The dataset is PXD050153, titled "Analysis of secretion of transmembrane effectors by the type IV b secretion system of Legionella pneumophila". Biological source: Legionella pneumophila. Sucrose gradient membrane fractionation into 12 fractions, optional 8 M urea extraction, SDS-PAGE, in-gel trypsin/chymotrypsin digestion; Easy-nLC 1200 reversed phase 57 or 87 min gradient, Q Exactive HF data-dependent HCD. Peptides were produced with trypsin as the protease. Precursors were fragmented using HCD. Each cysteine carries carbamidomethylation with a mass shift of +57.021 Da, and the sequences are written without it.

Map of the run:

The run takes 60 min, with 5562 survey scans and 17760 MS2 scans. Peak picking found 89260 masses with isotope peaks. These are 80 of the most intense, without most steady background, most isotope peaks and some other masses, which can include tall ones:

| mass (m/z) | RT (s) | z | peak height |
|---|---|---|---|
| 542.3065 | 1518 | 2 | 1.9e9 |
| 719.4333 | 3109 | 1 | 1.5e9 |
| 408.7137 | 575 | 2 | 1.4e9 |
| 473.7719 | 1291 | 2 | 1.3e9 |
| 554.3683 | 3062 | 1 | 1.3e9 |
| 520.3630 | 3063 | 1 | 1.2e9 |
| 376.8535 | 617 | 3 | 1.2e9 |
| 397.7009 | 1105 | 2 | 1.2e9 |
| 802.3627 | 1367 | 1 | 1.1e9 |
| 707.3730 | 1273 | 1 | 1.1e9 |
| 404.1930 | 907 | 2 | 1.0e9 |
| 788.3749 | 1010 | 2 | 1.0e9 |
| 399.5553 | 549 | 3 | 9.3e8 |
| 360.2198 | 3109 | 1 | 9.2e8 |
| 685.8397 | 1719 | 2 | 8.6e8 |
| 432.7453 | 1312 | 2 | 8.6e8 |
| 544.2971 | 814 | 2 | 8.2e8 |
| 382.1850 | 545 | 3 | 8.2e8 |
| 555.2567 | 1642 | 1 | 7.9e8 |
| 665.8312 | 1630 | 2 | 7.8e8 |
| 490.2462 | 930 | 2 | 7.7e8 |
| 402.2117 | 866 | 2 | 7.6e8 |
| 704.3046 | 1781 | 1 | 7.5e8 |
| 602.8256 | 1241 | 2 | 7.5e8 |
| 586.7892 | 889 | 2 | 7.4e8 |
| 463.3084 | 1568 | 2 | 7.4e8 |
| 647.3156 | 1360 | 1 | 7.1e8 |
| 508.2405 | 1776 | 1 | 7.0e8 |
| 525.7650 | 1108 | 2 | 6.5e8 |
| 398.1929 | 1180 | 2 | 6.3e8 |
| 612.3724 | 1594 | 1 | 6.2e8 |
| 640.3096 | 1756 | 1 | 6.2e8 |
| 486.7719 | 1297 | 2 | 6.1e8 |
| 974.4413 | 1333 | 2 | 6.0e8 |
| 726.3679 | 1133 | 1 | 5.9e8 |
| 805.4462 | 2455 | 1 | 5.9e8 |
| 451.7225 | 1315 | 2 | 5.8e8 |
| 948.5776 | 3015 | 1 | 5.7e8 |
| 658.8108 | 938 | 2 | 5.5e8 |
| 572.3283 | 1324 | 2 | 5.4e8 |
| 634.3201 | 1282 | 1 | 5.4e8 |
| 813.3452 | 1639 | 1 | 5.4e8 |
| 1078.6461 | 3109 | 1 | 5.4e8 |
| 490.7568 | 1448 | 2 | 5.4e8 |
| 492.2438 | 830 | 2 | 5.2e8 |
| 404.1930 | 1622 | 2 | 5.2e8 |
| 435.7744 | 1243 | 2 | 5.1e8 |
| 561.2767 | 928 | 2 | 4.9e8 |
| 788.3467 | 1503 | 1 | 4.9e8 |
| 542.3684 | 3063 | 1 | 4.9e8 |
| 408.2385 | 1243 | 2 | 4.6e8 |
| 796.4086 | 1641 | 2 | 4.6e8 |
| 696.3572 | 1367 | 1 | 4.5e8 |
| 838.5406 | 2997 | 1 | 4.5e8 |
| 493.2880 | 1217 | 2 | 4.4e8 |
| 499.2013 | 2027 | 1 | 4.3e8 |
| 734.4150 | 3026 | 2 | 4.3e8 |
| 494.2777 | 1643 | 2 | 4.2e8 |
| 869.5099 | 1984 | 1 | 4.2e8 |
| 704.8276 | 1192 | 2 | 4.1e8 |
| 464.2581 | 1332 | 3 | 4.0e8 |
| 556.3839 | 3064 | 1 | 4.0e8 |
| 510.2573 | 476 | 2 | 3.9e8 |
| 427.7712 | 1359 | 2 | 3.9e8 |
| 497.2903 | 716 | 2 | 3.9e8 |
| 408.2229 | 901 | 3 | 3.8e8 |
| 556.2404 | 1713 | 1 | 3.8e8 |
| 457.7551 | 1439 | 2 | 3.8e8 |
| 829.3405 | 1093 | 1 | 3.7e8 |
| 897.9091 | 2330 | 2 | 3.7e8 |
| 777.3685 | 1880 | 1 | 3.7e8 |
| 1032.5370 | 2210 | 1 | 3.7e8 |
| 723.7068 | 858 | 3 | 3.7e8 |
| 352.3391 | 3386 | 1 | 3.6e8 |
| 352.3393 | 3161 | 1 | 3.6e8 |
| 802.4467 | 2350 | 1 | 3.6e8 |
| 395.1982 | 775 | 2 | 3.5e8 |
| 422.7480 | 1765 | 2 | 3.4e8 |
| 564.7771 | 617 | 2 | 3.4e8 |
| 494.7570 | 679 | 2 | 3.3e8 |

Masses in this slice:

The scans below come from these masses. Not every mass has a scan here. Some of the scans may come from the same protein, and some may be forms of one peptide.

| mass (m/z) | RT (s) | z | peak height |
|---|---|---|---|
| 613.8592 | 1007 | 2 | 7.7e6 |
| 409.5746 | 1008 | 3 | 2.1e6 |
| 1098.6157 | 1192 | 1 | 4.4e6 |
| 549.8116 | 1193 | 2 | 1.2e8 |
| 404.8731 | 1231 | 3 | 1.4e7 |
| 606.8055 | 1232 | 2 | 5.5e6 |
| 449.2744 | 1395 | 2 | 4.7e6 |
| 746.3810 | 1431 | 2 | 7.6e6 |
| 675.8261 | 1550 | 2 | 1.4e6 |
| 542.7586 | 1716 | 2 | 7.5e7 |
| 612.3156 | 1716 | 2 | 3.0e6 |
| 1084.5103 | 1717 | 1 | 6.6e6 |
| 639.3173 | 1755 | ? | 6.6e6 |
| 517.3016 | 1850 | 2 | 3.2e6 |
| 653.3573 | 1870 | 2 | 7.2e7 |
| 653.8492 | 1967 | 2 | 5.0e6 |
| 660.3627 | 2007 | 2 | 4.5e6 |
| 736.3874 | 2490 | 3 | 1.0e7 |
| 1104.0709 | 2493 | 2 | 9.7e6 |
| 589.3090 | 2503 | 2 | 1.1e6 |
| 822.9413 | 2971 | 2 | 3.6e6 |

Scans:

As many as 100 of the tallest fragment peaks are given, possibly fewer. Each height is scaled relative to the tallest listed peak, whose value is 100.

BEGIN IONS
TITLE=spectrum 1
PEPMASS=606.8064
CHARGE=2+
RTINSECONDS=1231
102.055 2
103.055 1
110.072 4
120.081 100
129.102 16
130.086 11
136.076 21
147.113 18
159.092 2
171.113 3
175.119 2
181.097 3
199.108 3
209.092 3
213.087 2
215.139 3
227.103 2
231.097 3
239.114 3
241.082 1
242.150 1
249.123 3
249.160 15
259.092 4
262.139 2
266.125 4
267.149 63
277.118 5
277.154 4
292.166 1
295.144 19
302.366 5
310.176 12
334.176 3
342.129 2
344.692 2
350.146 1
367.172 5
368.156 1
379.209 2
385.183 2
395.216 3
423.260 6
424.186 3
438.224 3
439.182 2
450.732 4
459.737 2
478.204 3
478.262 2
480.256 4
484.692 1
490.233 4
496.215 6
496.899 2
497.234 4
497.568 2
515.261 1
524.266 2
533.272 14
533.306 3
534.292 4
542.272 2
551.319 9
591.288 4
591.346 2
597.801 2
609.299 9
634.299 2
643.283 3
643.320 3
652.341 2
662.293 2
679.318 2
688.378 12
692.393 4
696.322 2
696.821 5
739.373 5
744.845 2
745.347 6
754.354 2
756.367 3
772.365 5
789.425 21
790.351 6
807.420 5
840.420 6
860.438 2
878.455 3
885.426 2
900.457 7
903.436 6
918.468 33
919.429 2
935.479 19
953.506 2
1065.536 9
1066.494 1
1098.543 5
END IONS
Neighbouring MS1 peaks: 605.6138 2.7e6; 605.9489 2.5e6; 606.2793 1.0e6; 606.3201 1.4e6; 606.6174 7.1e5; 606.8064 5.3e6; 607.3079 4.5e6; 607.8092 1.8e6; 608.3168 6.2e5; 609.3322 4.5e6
Peptide: FFETHQLYK
Match probability: 99%
Assigned peaks: Imm-F = 120.081; a2 = 267.149; y7 = 918.468; Imm-Y = 136.076; y6 = 789.425; b2 = 295.144; y1 = 147.113; y1-H2O = 129.102; int. LY-CO = 249.160; y8²⁺ = 533.272; y2 = 310.176; y5 = 688.378; y1-NH3 = 130.086; y8 = 1065.536; y4 = 551.319; y7-H2O = 900.457; b7 = 903.436; int. ETHQ = 496.215; b6 = 790.351; y3 = 423.260; int. FE = 277.118; int. THQ = 367.172; int. HQ = 266.125; y7-H2O²⁺ = 450.732; Imm-H = 110.072; int. LY = 277.154; int. THQL = 480.256; y4-NH3 = 534.292; int. FE-CO = 249.123; y4-H2O = 533.306; int. ET = 231.097; b3 = 424.186; y6²⁺ = 395.216; int. TH = 239.114; y8-H2O²⁺ = 524.266; b5 = 662.293; Imm-E = 102.055; int. HQL = 379.209; parent-H2O²⁺ = 597.801; y7²⁺ = 459.737; int. HQLY = 542.272; int. ET-H2O = 213.087; a5 = 634.299; y5²⁺ = 344.692; b7-H2O = 885.426; int. QL = 242.150; int. ETH-H2O = 350.146; b8 = 1066.494; y2-H2O = 292.166; int. ETH = 368.156

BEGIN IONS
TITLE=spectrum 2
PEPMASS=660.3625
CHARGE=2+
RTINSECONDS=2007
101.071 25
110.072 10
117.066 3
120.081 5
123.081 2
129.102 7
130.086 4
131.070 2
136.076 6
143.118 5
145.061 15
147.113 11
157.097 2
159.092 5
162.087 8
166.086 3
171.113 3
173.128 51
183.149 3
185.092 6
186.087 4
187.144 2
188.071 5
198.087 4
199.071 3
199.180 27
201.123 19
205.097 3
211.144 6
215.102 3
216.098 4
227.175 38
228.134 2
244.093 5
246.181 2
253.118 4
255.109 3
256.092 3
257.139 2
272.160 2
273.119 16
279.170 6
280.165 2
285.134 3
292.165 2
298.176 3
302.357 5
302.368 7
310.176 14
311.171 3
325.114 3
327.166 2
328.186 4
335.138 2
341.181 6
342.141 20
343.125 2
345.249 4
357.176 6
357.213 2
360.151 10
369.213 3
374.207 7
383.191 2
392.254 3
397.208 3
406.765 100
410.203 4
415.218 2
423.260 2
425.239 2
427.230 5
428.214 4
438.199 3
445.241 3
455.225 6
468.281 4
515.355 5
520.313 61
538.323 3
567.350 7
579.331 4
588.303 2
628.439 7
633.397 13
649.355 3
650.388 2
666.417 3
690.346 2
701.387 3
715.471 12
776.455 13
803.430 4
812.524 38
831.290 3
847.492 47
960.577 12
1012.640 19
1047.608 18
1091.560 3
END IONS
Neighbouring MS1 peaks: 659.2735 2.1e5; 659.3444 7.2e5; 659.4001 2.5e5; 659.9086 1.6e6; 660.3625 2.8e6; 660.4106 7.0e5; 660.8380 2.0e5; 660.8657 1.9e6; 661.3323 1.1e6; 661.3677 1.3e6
Peptide: SGQSIAE[+14.0157]LPLYK
Match probability: 45%
Alternatives: SGQSIAE[+14.0157]IPLYK [45%]
Assigned peaks for the leading candidate: y4 = 520.313; y7 = 847.492; Imm-Q = 101.071; b4-H2O = 342.141; y9 = 1047.608; b3 = 273.119; b2 = 145.061; y2 = 310.176; y5 = 633.397; y6 = 776.455; y8 = 960.577; y1 = 147.113; b4 = 360.151; y1-H2O = 129.102; int. PLY = 374.207; b5-H2O = 455.225; Imm-Y = 136.076; int. IAE[+14.0157] = 328.186; y1-NH3 = 130.086; y10-H2O²⁺ = 579.331; a2 = 117.066; b3-H2O = 255.109; b3-NH3 = 256.092; y3 = 423.260; int. SIAE[+14.0157] = 415.218; y2-H2O = 292.165; int. AE[+14.0157]LP = 425.239; b4-NH3 = 343.125; int. SIA = 272.160

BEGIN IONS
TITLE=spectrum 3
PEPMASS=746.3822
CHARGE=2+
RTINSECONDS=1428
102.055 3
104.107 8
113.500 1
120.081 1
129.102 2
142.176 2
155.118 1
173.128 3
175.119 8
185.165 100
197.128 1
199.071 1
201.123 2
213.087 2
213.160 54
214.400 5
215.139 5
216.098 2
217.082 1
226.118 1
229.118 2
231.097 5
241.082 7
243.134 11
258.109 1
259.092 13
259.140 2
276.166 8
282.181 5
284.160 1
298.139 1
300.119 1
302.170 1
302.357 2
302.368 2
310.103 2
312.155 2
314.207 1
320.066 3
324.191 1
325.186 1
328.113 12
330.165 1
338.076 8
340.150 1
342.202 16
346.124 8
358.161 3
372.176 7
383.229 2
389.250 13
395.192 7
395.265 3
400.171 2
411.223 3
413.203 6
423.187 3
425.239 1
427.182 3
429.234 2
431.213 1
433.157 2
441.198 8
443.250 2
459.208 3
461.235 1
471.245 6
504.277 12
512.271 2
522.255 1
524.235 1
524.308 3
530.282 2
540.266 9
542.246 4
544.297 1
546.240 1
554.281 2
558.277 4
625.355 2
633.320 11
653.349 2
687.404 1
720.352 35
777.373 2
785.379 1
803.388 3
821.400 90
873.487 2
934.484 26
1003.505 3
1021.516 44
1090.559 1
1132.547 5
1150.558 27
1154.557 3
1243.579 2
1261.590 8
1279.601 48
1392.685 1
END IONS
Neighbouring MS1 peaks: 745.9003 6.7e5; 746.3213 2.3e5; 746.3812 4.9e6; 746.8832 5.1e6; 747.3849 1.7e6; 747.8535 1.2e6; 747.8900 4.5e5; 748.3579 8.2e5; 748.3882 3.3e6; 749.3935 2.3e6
Peptide: VIEESITSEDITR
Match probability: 99%
Assigned peaks: a2 = 185.165; y7 = 821.400; b2 = 213.160; y11 = 1279.601; y9 = 1021.516; y6 = 720.352; y10 = 1150.558; y8 = 934.484; b3 = 342.202; y3 = 389.250; int. EE = 259.092; y4 = 504.277; int. EES-H2O = 328.113; int. IE = 243.134; y5 = 633.320; b5-H2O = 540.266; y11-H2O = 1261.590; int. EES = 346.124; y1 = 175.119; y2 = 276.166; int. EE-H2O = 241.082; int. IEE = 372.176; b4 = 471.245; int. IT = 215.139; int. EE-CO = 231.097; y10-H2O = 1132.547; b5 = 558.277; Imm-E = 102.055; int. SI-CO = 173.128; int. EDI = 358.161; y9-H2O = 1003.505; y7-H2O = 803.388; int. IEES = 459.208; int. TSED = 433.157; int. SI = 201.123; a5 = 530.282; int. ESI-H2O = 312.155; b6-H2O = 653.349; y2-NH3 = 259.140; a4 = 443.250; int. DI = 229.118; int. SIT = 302.170; a3 = 314.207; int. EDI-H2O = 340.150; int. ESIT = 431.213; int. SIT-H2O = 284.160; int. ES = 217.082; int. ESI = 330.165; b3-H2O = 324.191; int. IT-H2O = 197.128; y12 = 1392.685; int. ES-H2O = 199.071

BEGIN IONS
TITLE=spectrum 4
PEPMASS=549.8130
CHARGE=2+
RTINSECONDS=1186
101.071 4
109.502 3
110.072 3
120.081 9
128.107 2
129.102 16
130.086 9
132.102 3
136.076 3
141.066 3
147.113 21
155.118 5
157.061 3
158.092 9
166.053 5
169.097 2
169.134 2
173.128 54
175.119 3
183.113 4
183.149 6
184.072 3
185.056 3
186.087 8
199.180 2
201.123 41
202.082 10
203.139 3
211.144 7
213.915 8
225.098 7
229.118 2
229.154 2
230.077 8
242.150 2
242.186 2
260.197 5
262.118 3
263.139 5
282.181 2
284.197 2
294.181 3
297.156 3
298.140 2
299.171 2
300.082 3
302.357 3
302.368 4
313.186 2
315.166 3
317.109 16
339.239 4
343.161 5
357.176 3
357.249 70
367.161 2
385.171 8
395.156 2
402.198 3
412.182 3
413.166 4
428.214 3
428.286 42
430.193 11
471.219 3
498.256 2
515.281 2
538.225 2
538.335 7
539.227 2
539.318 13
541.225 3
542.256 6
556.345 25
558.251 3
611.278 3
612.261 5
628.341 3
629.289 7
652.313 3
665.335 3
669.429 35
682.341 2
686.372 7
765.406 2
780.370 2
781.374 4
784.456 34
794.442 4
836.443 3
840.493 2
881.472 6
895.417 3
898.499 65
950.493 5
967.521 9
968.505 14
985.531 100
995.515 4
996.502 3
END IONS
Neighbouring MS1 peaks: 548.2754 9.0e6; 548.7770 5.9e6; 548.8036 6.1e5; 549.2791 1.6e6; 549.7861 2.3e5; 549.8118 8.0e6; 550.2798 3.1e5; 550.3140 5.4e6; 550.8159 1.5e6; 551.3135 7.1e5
Peptide: ISNDLQAPIK
Match probability: 99%
Assigned peaks: y9 = 985.531; y3 = 357.249; y8 = 898.499; a2 = 173.128; y4 = 428.286; b2 = 201.123; y6 = 669.429; y7 = 784.456; y5 = 556.345; y1 = 147.113; int. SND = 317.109; y1-H2O = 129.102; y9-NH3 = 968.505; y5-NH3 = 539.318; b4 = 430.193; int. SN = 202.082; y9-H2O = 967.521; y1-NH3 = 130.086; int. ND = 230.077; int. PI = 211.144; int. PI-CO = 183.149; y8-NH3 = 881.472; y2 = 260.197; int. NDL = 343.161; b2-H2O = 183.113; Imm-Q = 101.071; b4-NH3 = 413.166; y3-H2O = 339.239; int. SN-H2O = 184.072; b3 = 315.166; b3-H2O = 297.156; int. DLQ = 357.176; a4 = 402.198; int. NDLQ = 471.219; b4-H2O = 412.182; int. DLQA = 428.214; int. DL = 229.118; b3-NH3 = 298.140; int. LQ = 242.150; int. AP = 169.097; y2-H2O = 242.186; int. API = 282.181; int. LQA = 313.186

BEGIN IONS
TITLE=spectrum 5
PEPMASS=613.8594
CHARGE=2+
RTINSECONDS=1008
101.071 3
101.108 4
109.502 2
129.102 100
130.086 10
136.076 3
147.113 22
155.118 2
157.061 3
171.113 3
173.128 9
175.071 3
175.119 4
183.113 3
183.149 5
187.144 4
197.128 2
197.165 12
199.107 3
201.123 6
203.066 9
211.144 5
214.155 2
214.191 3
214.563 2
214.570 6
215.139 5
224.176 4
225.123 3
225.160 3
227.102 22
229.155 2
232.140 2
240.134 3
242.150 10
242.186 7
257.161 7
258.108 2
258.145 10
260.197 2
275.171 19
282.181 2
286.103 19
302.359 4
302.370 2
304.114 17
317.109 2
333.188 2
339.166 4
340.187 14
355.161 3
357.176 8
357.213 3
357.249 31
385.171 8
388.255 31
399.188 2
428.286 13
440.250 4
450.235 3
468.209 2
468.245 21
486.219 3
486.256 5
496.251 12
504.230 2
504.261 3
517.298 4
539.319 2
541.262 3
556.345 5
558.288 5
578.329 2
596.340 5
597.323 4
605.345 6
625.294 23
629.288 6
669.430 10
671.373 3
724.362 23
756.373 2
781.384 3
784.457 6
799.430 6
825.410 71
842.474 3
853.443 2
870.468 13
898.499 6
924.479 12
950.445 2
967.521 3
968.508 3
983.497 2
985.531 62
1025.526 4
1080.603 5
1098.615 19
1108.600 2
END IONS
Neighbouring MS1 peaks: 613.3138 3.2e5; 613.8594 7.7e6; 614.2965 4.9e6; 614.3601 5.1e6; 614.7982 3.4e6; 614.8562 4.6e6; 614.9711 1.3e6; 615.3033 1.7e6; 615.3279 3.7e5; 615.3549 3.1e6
Compared with scan 4, this peptide measures about 128.09 Da heavier. The peaks in common include scan 4's y2, y3, y4, y5, y6, y7, y8 and y9. Moved by the same mass: scan 4's b4 to 558.288 (b5 here).
Peptide: KISNDLQAPIK
Match probability: 99%
Assigned peaks: y1-H2O = 129.102; y9 = 985.531; y3 = 357.249; y1 = 147.113; y10 = 1098.615; b8 = 870.468; y4 = 428.286; y6 = 669.430; y1-NH3 = 130.086; int. DLQ = 357.176; b2 = 242.186; y8 = 898.499; parent-NH3²⁺ = 605.345; y7 = 784.457; b7 = 799.430; b10 = 1080.603; b5 = 558.288; y5 = 556.345; a1 = 101.108; b2-H2O = 224.176; a2 = 214.191; y9-NH3 = 968.508; b2-NH3 = 225.160; b6 = 671.373; Imm-Q = 101.071; b9 = 967.521; b5-NH3 = 541.262; a8 = 842.474; b8-NH3 = 853.443; y5-NH3 = 539.319; int. API = 282.181; y2 = 260.197; int. SND = 317.109

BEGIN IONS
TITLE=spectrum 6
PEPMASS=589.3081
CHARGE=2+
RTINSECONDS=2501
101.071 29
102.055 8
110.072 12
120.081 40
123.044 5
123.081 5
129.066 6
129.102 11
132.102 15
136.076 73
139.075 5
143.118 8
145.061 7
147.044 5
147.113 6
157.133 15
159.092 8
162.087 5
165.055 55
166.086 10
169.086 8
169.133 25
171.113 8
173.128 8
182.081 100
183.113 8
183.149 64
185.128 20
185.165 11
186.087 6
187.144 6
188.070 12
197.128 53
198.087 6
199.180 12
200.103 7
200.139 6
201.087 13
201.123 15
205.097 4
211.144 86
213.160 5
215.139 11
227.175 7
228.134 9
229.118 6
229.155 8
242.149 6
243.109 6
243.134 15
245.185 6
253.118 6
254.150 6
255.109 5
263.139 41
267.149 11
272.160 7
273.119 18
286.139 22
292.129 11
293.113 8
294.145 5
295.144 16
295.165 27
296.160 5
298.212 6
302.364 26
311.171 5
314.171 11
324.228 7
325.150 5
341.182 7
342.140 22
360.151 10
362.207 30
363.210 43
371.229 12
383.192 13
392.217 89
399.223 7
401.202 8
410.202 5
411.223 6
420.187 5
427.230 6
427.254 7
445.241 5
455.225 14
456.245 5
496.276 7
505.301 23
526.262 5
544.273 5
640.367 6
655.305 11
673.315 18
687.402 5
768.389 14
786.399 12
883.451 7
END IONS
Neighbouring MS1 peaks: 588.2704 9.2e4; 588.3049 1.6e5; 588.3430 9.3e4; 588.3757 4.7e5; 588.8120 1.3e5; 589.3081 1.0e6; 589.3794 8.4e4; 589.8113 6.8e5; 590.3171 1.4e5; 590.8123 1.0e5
Peptide: SGQSIAELPLY
Match probability: 50%
Alternatives: SGQSIAEIPLY [50%]
Assigned peaks for the leading candidate: y1 = 182.081; y3 = 392.217; Imm-Y = 136.076; Imm-Q = 101.071; y2 = 295.165; y4 = 505.301; b4-H2O = 342.140; b3 = 273.119; b7 = 673.315; b5-H2O = 455.225; b8-H2O = 768.389; b8 = 786.399; b7-H2O = 655.305; int. IAE = 314.171; b4 = 360.151; Imm-E = 102.055; int. SIAE = 401.202; b2 = 145.061; int. IAEL = 427.254; b9 = 883.451; int. LPL = 324.228; int. SIA = 272.160; int. AELP = 411.223; int. SIA-H2O = 254.150; b6-H2O = 526.262; int. IAE-H2O = 296.160; b6 = 544.273; b3-H2O = 255.109

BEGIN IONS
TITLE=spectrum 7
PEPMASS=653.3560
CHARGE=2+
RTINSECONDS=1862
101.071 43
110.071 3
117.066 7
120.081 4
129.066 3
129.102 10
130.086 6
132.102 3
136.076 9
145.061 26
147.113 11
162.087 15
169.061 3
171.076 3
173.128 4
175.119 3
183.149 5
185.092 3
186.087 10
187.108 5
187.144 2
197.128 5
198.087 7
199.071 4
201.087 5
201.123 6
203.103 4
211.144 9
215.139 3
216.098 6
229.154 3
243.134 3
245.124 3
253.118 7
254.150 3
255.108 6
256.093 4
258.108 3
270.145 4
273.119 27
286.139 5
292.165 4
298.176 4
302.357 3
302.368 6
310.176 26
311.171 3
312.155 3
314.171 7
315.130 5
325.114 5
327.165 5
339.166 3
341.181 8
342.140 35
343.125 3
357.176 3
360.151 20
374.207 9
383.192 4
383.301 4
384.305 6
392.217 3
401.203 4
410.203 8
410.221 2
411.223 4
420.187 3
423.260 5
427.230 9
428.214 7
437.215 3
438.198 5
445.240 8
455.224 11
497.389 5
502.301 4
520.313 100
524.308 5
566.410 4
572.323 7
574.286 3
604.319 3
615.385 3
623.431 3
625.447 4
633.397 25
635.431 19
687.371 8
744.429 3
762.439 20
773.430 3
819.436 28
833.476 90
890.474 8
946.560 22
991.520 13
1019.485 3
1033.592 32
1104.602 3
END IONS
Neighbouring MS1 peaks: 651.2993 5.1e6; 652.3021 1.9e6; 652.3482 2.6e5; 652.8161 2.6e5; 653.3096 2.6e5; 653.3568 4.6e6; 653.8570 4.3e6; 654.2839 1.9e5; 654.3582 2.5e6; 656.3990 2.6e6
Peptide: SGQSIAELPLYK
Match probability: 60%
Alternatives: SGQSIAEIPLYK [35%]
Assigned peaks for the leading candidate: y4 = 520.313; y7 = 833.476; Imm-Q = 101.071; b4-H2O = 342.140; y9 = 1033.592; b3 = 273.119; b2 = 145.061; y2 = 310.176; y5 = 633.397; y8 = 946.560; b4 = 360.151; y6 = 762.439; y1 = 147.113; b5-H2O = 455.224; int. GQ = 186.087; y1-H2O = 129.102; int. LP = 211.144; Imm-Y = 136.076; int. PLY = 374.207; a2 = 117.066; y10-H2O²⁺ = 572.323; int. IAE = 314.171; int. QS-H2O = 198.087; y1-NH3 = 130.086; b3-H2O = 255.108; int. SI = 201.123; int. QS = 216.098; int. LP-CO = 183.149; y3 = 423.260; int. AE = 201.087; int. SI-CO = 173.128; int. SIAE = 401.203; y4-H2O = 502.301; b3-NH3 = 256.093; int. AELP = 411.223; y2-H2O = 292.165; int. EL-CO = 215.139; a3 = 245.124; b4-NH3 = 343.125; int. EL = 243.134; y6-H2O = 744.429

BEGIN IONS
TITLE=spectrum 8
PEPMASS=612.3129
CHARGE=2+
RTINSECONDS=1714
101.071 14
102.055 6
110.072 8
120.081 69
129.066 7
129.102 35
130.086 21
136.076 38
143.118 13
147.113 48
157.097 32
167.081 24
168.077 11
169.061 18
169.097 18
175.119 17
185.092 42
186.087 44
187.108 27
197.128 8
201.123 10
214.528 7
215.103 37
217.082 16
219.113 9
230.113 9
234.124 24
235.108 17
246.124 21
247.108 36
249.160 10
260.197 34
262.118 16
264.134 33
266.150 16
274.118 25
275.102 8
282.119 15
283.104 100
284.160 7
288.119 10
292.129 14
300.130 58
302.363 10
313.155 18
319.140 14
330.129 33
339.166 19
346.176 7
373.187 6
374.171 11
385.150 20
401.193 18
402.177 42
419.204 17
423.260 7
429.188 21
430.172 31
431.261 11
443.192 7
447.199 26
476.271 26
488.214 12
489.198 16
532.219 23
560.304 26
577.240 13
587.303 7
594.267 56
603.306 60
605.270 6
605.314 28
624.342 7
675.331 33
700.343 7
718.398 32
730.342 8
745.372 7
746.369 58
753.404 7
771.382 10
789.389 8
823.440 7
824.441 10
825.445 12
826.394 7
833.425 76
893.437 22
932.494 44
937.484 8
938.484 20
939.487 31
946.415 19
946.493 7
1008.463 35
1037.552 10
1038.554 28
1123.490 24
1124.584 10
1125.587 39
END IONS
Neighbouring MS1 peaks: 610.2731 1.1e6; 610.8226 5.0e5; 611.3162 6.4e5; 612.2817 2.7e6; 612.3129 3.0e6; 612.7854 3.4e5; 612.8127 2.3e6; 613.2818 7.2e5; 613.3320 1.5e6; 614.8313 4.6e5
Peptide: QYVDLESELK
Match probability: 99%
Assigned peaks: y7 = 833.425; parent-H2O²⁺ = 603.306; y1 = 147.113; y8 = 932.494; Imm-Y = 136.076; y1-H2O = 129.102; y2 = 260.197; a2 = 264.134; y6 = 718.398; y5 = 605.314; y4 = 476.271; b2-H2O = 274.118; y1-NH3 = 130.086; b8-H2O = 946.415; b4-NH3 = 489.198; a1 = 101.071; b2 = 292.129; b4-H2O = 488.214; b3-NH3 = 374.171; b6-H2O = 730.342; b2-NH3 = 275.102; y5-H2O = 587.303; Imm-E = 102.055; b3-H2O = 373.187

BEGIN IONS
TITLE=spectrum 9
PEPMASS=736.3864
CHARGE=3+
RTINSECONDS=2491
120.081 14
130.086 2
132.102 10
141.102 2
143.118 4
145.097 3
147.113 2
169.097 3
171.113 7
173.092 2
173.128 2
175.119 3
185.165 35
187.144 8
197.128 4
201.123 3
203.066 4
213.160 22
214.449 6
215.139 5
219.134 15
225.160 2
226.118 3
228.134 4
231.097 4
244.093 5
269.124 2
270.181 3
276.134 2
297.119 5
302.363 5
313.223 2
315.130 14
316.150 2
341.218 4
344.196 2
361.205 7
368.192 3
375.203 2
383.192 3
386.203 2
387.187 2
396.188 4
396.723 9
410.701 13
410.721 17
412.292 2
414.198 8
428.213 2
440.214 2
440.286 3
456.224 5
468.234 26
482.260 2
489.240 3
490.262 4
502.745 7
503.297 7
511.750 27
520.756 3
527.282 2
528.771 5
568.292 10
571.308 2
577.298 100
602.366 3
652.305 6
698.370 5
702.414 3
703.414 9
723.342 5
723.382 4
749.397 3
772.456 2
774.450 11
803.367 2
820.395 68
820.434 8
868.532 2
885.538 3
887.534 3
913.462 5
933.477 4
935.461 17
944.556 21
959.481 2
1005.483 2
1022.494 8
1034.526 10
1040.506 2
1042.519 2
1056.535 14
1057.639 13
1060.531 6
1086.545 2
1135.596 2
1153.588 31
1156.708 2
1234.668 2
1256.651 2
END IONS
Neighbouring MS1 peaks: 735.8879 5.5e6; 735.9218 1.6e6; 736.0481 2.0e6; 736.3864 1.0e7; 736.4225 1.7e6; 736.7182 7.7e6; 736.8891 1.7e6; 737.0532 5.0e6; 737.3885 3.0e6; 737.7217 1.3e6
Peptide: VAVGLTEDQFITIPAGQYER
Match probability: 99%
Assigned peaks: y7 = 820.395; Imm-F = 120.081; y7²⁺ = 410.701; y9 = 1034.526; b2 = 171.113; b10 = 1060.531; y5 = 652.305; b9 = 913.462; y6 = 723.342; a2 = 143.118; y8 = 933.477; y1 = 175.119; b5 = 440.286; b3 = 270.181; b10-H2O = 1042.519; y7-NH3 = 803.367; a5 = 412.292; b12-H2O = 1256.651

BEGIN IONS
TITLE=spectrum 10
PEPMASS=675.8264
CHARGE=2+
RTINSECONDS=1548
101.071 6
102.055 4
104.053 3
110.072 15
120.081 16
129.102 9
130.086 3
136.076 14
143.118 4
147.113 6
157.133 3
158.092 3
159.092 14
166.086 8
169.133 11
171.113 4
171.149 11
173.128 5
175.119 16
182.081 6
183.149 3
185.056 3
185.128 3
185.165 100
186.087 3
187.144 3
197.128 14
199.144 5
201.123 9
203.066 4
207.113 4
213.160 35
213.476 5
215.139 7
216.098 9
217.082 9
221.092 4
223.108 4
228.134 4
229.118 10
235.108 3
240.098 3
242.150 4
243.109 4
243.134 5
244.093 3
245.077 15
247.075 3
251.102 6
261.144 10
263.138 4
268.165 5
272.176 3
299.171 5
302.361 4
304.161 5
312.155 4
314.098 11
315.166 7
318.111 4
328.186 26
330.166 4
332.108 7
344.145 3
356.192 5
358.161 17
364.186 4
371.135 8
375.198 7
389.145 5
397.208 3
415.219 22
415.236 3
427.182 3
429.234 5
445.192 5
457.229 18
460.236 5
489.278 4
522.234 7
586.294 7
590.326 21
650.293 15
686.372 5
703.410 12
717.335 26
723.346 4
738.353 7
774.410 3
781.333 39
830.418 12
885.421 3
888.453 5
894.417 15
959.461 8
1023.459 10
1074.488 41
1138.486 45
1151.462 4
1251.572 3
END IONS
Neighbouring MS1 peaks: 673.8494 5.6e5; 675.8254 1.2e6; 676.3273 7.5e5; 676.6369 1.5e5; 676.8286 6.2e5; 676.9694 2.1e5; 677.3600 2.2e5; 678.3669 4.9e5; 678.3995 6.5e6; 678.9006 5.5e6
Peptide: VIDEIMQM[+15.9949]AER
Match probability: 99%
Assigned peaks: a2 = 185.165; y9 = 1138.486; y9-CH4SO = 1074.488; y6 = 781.333; b2 = 213.160; y6-CH4SO = 717.335; b3 = 328.186; b4 = 457.229; int. IDE = 358.161; y1 = 175.119; y7 = 894.417; y5 = 650.293; y7-CH4SO = 830.418; y8 = 1023.459; y8-CH4SO = 959.461; y4 = 522.234; y5-CH4SO = 586.294; y3 = 375.198; Imm-Q = 101.071; a4 = 429.234; y2 = 304.161; Imm-E = 102.055; y1-NH3 = 158.092; Imm-M = 104.053; y10 = 1251.572

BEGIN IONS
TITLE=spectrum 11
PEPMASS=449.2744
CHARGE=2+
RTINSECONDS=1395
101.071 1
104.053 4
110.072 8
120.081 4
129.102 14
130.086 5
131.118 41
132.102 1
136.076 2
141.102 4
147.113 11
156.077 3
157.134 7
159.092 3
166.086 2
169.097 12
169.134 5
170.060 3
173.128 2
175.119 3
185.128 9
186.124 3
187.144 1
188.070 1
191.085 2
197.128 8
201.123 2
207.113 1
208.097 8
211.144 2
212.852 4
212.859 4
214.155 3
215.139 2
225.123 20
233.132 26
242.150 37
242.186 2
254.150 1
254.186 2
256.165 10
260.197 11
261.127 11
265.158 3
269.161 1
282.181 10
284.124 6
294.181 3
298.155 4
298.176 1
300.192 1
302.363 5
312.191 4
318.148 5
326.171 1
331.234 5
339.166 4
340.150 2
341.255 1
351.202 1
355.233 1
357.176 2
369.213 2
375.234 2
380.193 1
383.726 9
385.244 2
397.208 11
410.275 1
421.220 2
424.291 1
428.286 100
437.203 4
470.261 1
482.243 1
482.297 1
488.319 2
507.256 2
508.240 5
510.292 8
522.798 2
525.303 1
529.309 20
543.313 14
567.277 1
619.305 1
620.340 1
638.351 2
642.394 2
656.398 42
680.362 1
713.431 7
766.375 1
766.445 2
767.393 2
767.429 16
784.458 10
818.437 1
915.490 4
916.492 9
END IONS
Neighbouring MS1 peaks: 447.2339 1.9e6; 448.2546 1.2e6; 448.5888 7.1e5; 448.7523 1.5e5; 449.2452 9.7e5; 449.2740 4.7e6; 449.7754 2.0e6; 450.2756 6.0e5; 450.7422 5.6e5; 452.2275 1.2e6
Peptide: LQIDPAIK
Match probability: 99%
Assigned peaks: y4 = 428.286; y6 = 656.398; b2 = 242.150; b2-NH3 = 225.123; y7-NH3 = 767.429; y5 = 543.313; y1-H2O = 129.102; int. PA = 169.097; int. IDPA = 397.208; y1 = 147.113; y2 = 260.197; int. PAI = 282.181; y7 = 784.458; y7-H2O²⁺ = 383.726; int. AI = 185.128; int. AI-CO = 157.134; int. DPA = 284.124; y1-NH3 = 130.086; y3 = 331.234; int. PA-CO = 141.102; a2 = 214.155; b6 = 638.351; y7-H2O = 766.445; y2-H2O = 242.186; int. QID = 357.176; b6-H2O = 620.340; Imm-Q = 101.071; y4-H2O = 410.275; b4 = 470.261; int. IDP = 326.171; y5-H2O = 525.303; b3 = 355.233

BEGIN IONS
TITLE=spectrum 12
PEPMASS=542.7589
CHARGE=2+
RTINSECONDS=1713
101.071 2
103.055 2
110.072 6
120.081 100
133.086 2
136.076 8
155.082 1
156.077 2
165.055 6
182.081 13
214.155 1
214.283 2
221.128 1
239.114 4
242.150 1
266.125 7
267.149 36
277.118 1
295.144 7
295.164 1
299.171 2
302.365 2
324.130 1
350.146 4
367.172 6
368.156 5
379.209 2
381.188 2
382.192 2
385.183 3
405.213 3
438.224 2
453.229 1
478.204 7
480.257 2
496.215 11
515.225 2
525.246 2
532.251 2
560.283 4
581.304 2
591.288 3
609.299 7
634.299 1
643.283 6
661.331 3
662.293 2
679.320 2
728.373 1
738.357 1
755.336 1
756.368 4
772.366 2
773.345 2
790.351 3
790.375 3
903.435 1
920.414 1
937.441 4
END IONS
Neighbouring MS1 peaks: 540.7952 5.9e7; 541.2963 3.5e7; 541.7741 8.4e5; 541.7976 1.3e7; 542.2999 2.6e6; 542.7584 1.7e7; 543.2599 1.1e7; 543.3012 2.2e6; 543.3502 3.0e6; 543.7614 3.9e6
Against scan 1, the neutral mass is about 128.10 Da lighter. The peaks in common include that scan's b2, b5, b6 and b7. Moved by the same mass: that scan's y2 to 182.081 (y1 here), y3 to 295.164 (y2 here), y5 to 560.283 (y4 here), y6 to 661.331 (y5 here), y7 to 790.375 (y6 here).
Peptide: FFETHQLY
Match probability: 99%
Assigned peaks: Imm-F = 120.081; a2 = 267.149; y1 = 182.081; int. ETHQ = 496.215; Imm-Y = 136.076; b2 = 295.144; int. HQ = 266.125; int. THQ = 367.172; Imm-H = 110.072; int. ETH = 368.156; y4 = 560.283; int. TH = 239.114; int. ETH-H2O = 350.146; y7 = 937.441; b6 = 790.351; y6 = 790.375; y5 = 661.331; y3-H2O = 405.213; int. THQL = 480.257; y6-H2O = 772.366; int. FETH = 515.225; Imm-Q = 101.071; b5 = 662.293; int. HQL = 379.209; y6-NH3 = 773.345; a5 = 634.299; y2 = 295.164; y7-NH3 = 920.414; int. QL = 242.150; int. FE = 277.118; b7 = 903.435; int. QL-CO = 214.155

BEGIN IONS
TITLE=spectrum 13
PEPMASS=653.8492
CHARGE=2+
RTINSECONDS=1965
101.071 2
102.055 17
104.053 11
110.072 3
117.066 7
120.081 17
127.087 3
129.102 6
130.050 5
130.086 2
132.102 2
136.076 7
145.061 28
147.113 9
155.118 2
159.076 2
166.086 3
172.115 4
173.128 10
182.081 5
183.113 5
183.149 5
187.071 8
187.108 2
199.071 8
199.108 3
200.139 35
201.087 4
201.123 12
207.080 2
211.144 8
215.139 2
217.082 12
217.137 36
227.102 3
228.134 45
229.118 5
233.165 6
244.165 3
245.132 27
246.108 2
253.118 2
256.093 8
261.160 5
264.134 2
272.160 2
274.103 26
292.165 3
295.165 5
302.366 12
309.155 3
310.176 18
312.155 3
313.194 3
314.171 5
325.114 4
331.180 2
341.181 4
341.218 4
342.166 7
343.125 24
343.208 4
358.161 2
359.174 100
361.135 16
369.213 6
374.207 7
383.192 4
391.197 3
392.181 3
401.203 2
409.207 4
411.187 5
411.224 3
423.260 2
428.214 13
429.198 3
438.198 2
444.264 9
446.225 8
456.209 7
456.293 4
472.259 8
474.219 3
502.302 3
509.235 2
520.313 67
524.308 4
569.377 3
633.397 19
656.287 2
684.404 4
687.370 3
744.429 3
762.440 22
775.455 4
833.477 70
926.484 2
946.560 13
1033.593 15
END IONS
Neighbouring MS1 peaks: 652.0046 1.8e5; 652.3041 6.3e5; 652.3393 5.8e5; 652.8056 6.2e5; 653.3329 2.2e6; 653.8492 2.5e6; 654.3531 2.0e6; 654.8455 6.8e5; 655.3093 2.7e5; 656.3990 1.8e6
Peptide: SGQ[+0.9840]SIAELPLYK
Match probability: 50%
Alternatives: SGQ[+0.9840]SIAEIPLYK [50%]
Assigned peaks for the leading candidate: y7 = 833.477; y4 = 520.313; b2 = 145.061; b3 = 274.103; b4-H2O = 343.125; y6 = 762.440; y5 = 633.397; y2 = 310.176; Imm-E = 102.055; b4 = 361.135; y9 = 1033.593; y8 = 946.560; y1 = 147.113; b3-H2O = 256.093; a5 = 446.225; int. PLY = 374.207; b5-H2O = 456.209; a2 = 117.066; Imm-Y = 136.076; y1-H2O = 129.102; int. IAE = 314.171; y2-H2O = 292.165; int. AELP = 411.224; b5 = 474.219; y4-H2O = 502.302; y6-H2O = 744.429; a3 = 246.108; y3 = 423.260; int. SIA = 272.160; y1-NH3 = 130.086; int. Q[+0.9840]SIA = 401.203; b7-H2O = 656.287

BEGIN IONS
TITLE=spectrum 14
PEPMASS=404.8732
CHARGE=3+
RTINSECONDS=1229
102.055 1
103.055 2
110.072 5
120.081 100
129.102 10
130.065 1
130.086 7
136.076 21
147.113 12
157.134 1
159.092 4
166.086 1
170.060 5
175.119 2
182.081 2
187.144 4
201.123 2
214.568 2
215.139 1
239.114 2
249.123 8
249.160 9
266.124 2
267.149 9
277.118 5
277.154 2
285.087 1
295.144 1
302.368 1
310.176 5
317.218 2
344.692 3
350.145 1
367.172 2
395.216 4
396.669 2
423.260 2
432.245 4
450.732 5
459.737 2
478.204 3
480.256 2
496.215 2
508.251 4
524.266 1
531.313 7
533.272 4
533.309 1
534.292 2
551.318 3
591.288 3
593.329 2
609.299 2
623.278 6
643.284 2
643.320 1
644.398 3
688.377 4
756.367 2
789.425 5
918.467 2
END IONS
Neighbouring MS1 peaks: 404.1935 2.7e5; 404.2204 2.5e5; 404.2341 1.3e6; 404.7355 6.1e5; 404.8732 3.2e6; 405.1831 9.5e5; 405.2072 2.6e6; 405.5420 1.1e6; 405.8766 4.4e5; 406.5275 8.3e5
Same neutral mass as scan 1, in a different charge state and at about the same time. The peaks in common include that scan's y4, y5, y5²⁺, y6, y6²⁺, y7, y7²⁺ and y8²⁺.
Peptide: FFETHQLYK
Match probability: 99%
Assigned peaks: Imm-F = 120.081; Imm-Y = 136.076; y1 = 147.113; y1-H2O = 129.102; a2 = 267.149; int. LY-CO = 249.160; int. FE-CO = 249.123; y1-NH3 = 130.086; y6 = 789.425; y7-H2O²⁺ = 450.732; Imm-H = 110.072; y2 = 310.176; int. FE = 277.118; y5 = 688.377; y6²⁺ = 395.216; y8²⁺ = 533.272; y4 = 551.318; y5²⁺ = 344.692; int. THQ = 367.172; y7 = 918.467; y3 = 423.260; int. THQL = 480.256; int. TH = 239.114; y4-NH3 = 534.292; int. HQ = 266.124; y7²⁺ = 459.737; int. LY = 277.154; int. ETHQ = 496.215; b2 = 295.144; y8-H2O²⁺ = 524.266; Imm-E = 102.055; y4-H2O = 533.309

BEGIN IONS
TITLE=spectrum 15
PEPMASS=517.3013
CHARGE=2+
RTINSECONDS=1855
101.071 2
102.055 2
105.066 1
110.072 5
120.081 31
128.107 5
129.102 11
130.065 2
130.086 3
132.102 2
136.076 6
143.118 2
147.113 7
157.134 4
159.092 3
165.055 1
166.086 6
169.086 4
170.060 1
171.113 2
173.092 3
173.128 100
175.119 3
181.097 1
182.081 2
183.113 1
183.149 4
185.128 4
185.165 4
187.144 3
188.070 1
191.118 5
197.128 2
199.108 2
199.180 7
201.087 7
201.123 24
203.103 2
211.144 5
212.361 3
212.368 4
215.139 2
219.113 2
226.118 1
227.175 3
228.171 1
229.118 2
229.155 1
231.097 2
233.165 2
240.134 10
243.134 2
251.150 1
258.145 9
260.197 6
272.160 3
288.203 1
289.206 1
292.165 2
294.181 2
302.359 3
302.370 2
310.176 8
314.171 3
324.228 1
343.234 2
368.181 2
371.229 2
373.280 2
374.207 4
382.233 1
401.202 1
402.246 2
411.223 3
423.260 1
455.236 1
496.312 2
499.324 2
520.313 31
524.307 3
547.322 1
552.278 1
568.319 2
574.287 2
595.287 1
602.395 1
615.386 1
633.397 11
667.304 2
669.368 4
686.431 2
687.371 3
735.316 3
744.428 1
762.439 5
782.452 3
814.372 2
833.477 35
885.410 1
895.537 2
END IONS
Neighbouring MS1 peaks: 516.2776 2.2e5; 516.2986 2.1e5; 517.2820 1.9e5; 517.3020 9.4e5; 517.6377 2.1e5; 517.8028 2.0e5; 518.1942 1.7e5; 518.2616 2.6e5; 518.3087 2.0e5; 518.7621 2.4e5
Peptide: SIAELPLYK
Match probability: 50%
Alternatives: SIAEIPLYK [50%]
Assigned peaks for the leading candidate: a2 = 173.128; y7 = 833.477; y4 = 520.313; b2 = 201.123; y1-H2O = 129.102; y5 = 633.397; y2 = 310.176; y1 = 147.113; int. AE = 201.087; Imm-Y = 136.076; y6 = 762.439; int. LP = 211.144; int. IA-CO = 157.134; int. LP-CO = 183.149; int. PLY = 374.207; int. IA = 185.128; int. IAE = 314.171; int. AELP = 411.223; b3 = 272.160; int. AE-CO = 173.092; y1-NH3 = 130.086; int. EL-CO = 215.139; int. EL = 243.134; y2-H2O = 292.165; Imm-E = 102.055; y6-H2O = 744.428; b4 = 401.202; b2-H2O = 183.113; int. LPL = 324.228; y3 = 423.260

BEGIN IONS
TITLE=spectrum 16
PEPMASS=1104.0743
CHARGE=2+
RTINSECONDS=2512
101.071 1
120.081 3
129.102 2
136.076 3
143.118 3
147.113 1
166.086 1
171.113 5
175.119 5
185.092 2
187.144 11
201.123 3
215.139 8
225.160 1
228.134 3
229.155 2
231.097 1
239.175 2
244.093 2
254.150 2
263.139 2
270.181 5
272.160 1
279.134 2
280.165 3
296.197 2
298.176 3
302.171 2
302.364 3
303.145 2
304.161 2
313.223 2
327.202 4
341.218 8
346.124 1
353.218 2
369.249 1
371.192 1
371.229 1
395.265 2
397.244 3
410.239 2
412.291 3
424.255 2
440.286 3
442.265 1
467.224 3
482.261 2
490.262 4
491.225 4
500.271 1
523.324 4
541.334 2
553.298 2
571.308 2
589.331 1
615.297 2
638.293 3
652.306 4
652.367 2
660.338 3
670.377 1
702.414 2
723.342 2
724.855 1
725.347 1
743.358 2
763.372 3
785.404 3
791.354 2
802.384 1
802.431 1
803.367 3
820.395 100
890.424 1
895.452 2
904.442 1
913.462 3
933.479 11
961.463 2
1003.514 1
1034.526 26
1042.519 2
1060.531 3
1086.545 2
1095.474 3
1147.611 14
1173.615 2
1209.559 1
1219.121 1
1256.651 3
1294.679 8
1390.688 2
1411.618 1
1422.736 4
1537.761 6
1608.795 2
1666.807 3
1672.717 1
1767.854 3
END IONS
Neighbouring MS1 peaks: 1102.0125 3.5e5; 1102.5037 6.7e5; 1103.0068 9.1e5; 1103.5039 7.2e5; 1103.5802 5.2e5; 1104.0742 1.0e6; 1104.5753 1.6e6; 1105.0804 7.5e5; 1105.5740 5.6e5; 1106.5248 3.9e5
The same neutral mass as scan 9, in a different charge state and at about the same time. Recurring here: that scan's b9, b10, y1, y5, y6, y7, y8 and y9.
Peptide: VAVGLTEDQFITIPAGQYER
Match probability: 99%
Assigned peaks: y7 = 820.395; y9 = 1034.526; y10 = 1147.611; int. LT-CO = 187.144; y8 = 933.479; y11 = 1294.679; int. AVGL = 341.218; int. LT = 215.139; y13 = 1537.761; y1 = 175.119; b3 = 270.181; b2 = 171.113; y5 = 652.306; b6-H2O = 523.324; b4 = 327.202; y12 = 1422.736; y15 = 1767.854; b10 = 1060.531; int. AVG = 228.134; a5 = 412.291; Imm-F = 120.081; y7-NH3 = 803.367; b9 = 913.462; y14 = 1666.807; Imm-Y = 136.076; b5 = 440.286; b12-H2O = 1256.651; y3 = 467.224; a2 = 143.118; b8 = 785.404; y6 = 723.342; b11 = 1173.615; b7-H2O = 652.367; b6 = 541.334; int. DQ = 244.093; b9-H2O = 895.452; y2 = 304.161; int. GLT-H2O = 254.150; b10-H2O = 1042.519; int. GLT = 272.160; int. TED = 346.124; Imm-Q = 101.071; int. VGLT = 371.229; b7 = 670.377; int. TE = 231.097; y7-H2O = 802.384
Another precursor seems to contribute: TTPSIVAFTDDNEILVGQSAK/2 at m/z 1103.57, with y1 = 147.113; y5 = 490.262; b5 = 500.271; y6 = 589.331; y7 = 702.414

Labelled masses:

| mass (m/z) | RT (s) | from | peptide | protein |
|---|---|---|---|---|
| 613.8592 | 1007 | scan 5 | KISNDLQAPIK | serine-type D-Ala-D-Ala carboxypeptidase (A0A4T1ZLM0) |
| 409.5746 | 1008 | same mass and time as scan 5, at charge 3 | KISNDLQAPIK | serine-type D-Ala-D-Ala carboxypeptidase (A0A4T1ZLM0) |
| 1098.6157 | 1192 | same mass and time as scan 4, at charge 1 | ISNDLQAPIK | serine-type D-Ala-D-Ala carboxypeptidase (A0A4T1ZLM0) |
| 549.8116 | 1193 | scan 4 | ISNDLQAPIK | serine-type D-Ala-D-Ala carboxypeptidase (A0A4T1ZLM0) |
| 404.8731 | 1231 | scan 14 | FFETHQLYK | serine-type D-Ala-D-Ala carboxypeptidase (A0A4T1ZLM0) |
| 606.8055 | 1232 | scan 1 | FFETHQLYK | serine-type D-Ala-D-Ala carboxypeptidase (A0A4T1ZLM0) |
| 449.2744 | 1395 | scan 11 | LQIDPAIK | DUF4349 domain-containing protein (A0A2S6F279) |
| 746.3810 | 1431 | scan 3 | VIEESITSEDITR | DUF4349 domain-containing protein (A0A2S6F279) |
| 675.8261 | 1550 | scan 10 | VIDEIMQM[+15.9949]AER | DUF4349 domain-containing protein (A0A2S6F279) |
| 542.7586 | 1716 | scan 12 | FFETHQLY | serine-type D-Ala-D-Ala carboxypeptidase (A0A4T1ZLM0) |
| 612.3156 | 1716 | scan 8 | QYVDLESELK | DUF4349 domain-containing protein (A0A2S6F279) |
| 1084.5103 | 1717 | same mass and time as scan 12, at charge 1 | FFETHQLY | serine-type D-Ala-D-Ala carboxypeptidase (A0A4T1ZLM0) |
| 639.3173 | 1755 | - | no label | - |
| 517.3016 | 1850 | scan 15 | SIAELPLYK (I or L uncertain) | serine-type D-Ala-D-Ala carboxypeptidase (A0A4T1ZLM0) |
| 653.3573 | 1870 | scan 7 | SGQSIAELPLYK (I or L uncertain) | serine-type D-Ala-D-Ala carboxypeptidase (A0A4T1ZLM0) |
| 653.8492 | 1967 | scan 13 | SGQ[+0.9840]SIAELPLYK (I or L uncertain) | serine-type D-Ala-D-Ala carboxypeptidase (A0A4T1ZLM0) |
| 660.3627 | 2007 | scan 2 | SGQSIAE[+14.0157]LPLYK (I or L uncertain) | serine-type D-Ala-D-Ala carboxypeptidase (A0A4T1ZLM0) |
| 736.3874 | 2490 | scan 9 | VAVGLTEDQFITIPAGQYER | serine-type D-Ala-D-Ala carboxypeptidase (A0A4T1ZLM0) |
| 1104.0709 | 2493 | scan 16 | VAVGLTEDQFITIPAGQYER | serine-type D-Ala-D-Ala carboxypeptidase (A0A4T1ZLM0) |
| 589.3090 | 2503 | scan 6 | SGQSIAELPLY (I or L uncertain) | serine-type D-Ala-D-Ala carboxypeptidase (A0A4T1ZLM0) |
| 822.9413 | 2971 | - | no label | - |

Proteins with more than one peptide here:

- Scans 1, 2, 4, 5, 6, 7, 9, 12, 13, 14, 15 and 16: 8 peptides of serine-type D-Ala-D-Ala carboxypeptidase (JBK99_02155, A0A4T1ZLM0). These scans cover residues 318-338, 344-363 and 369-379 of its 430 residues.
- Scans 3, 8, 10 and 11: 4 peptides of DUF4349 domain-containing protein (C3928_05830, A0A2S6F279). These scans cover residues 91-101, 148-170 and 229-236 of its 301 residues.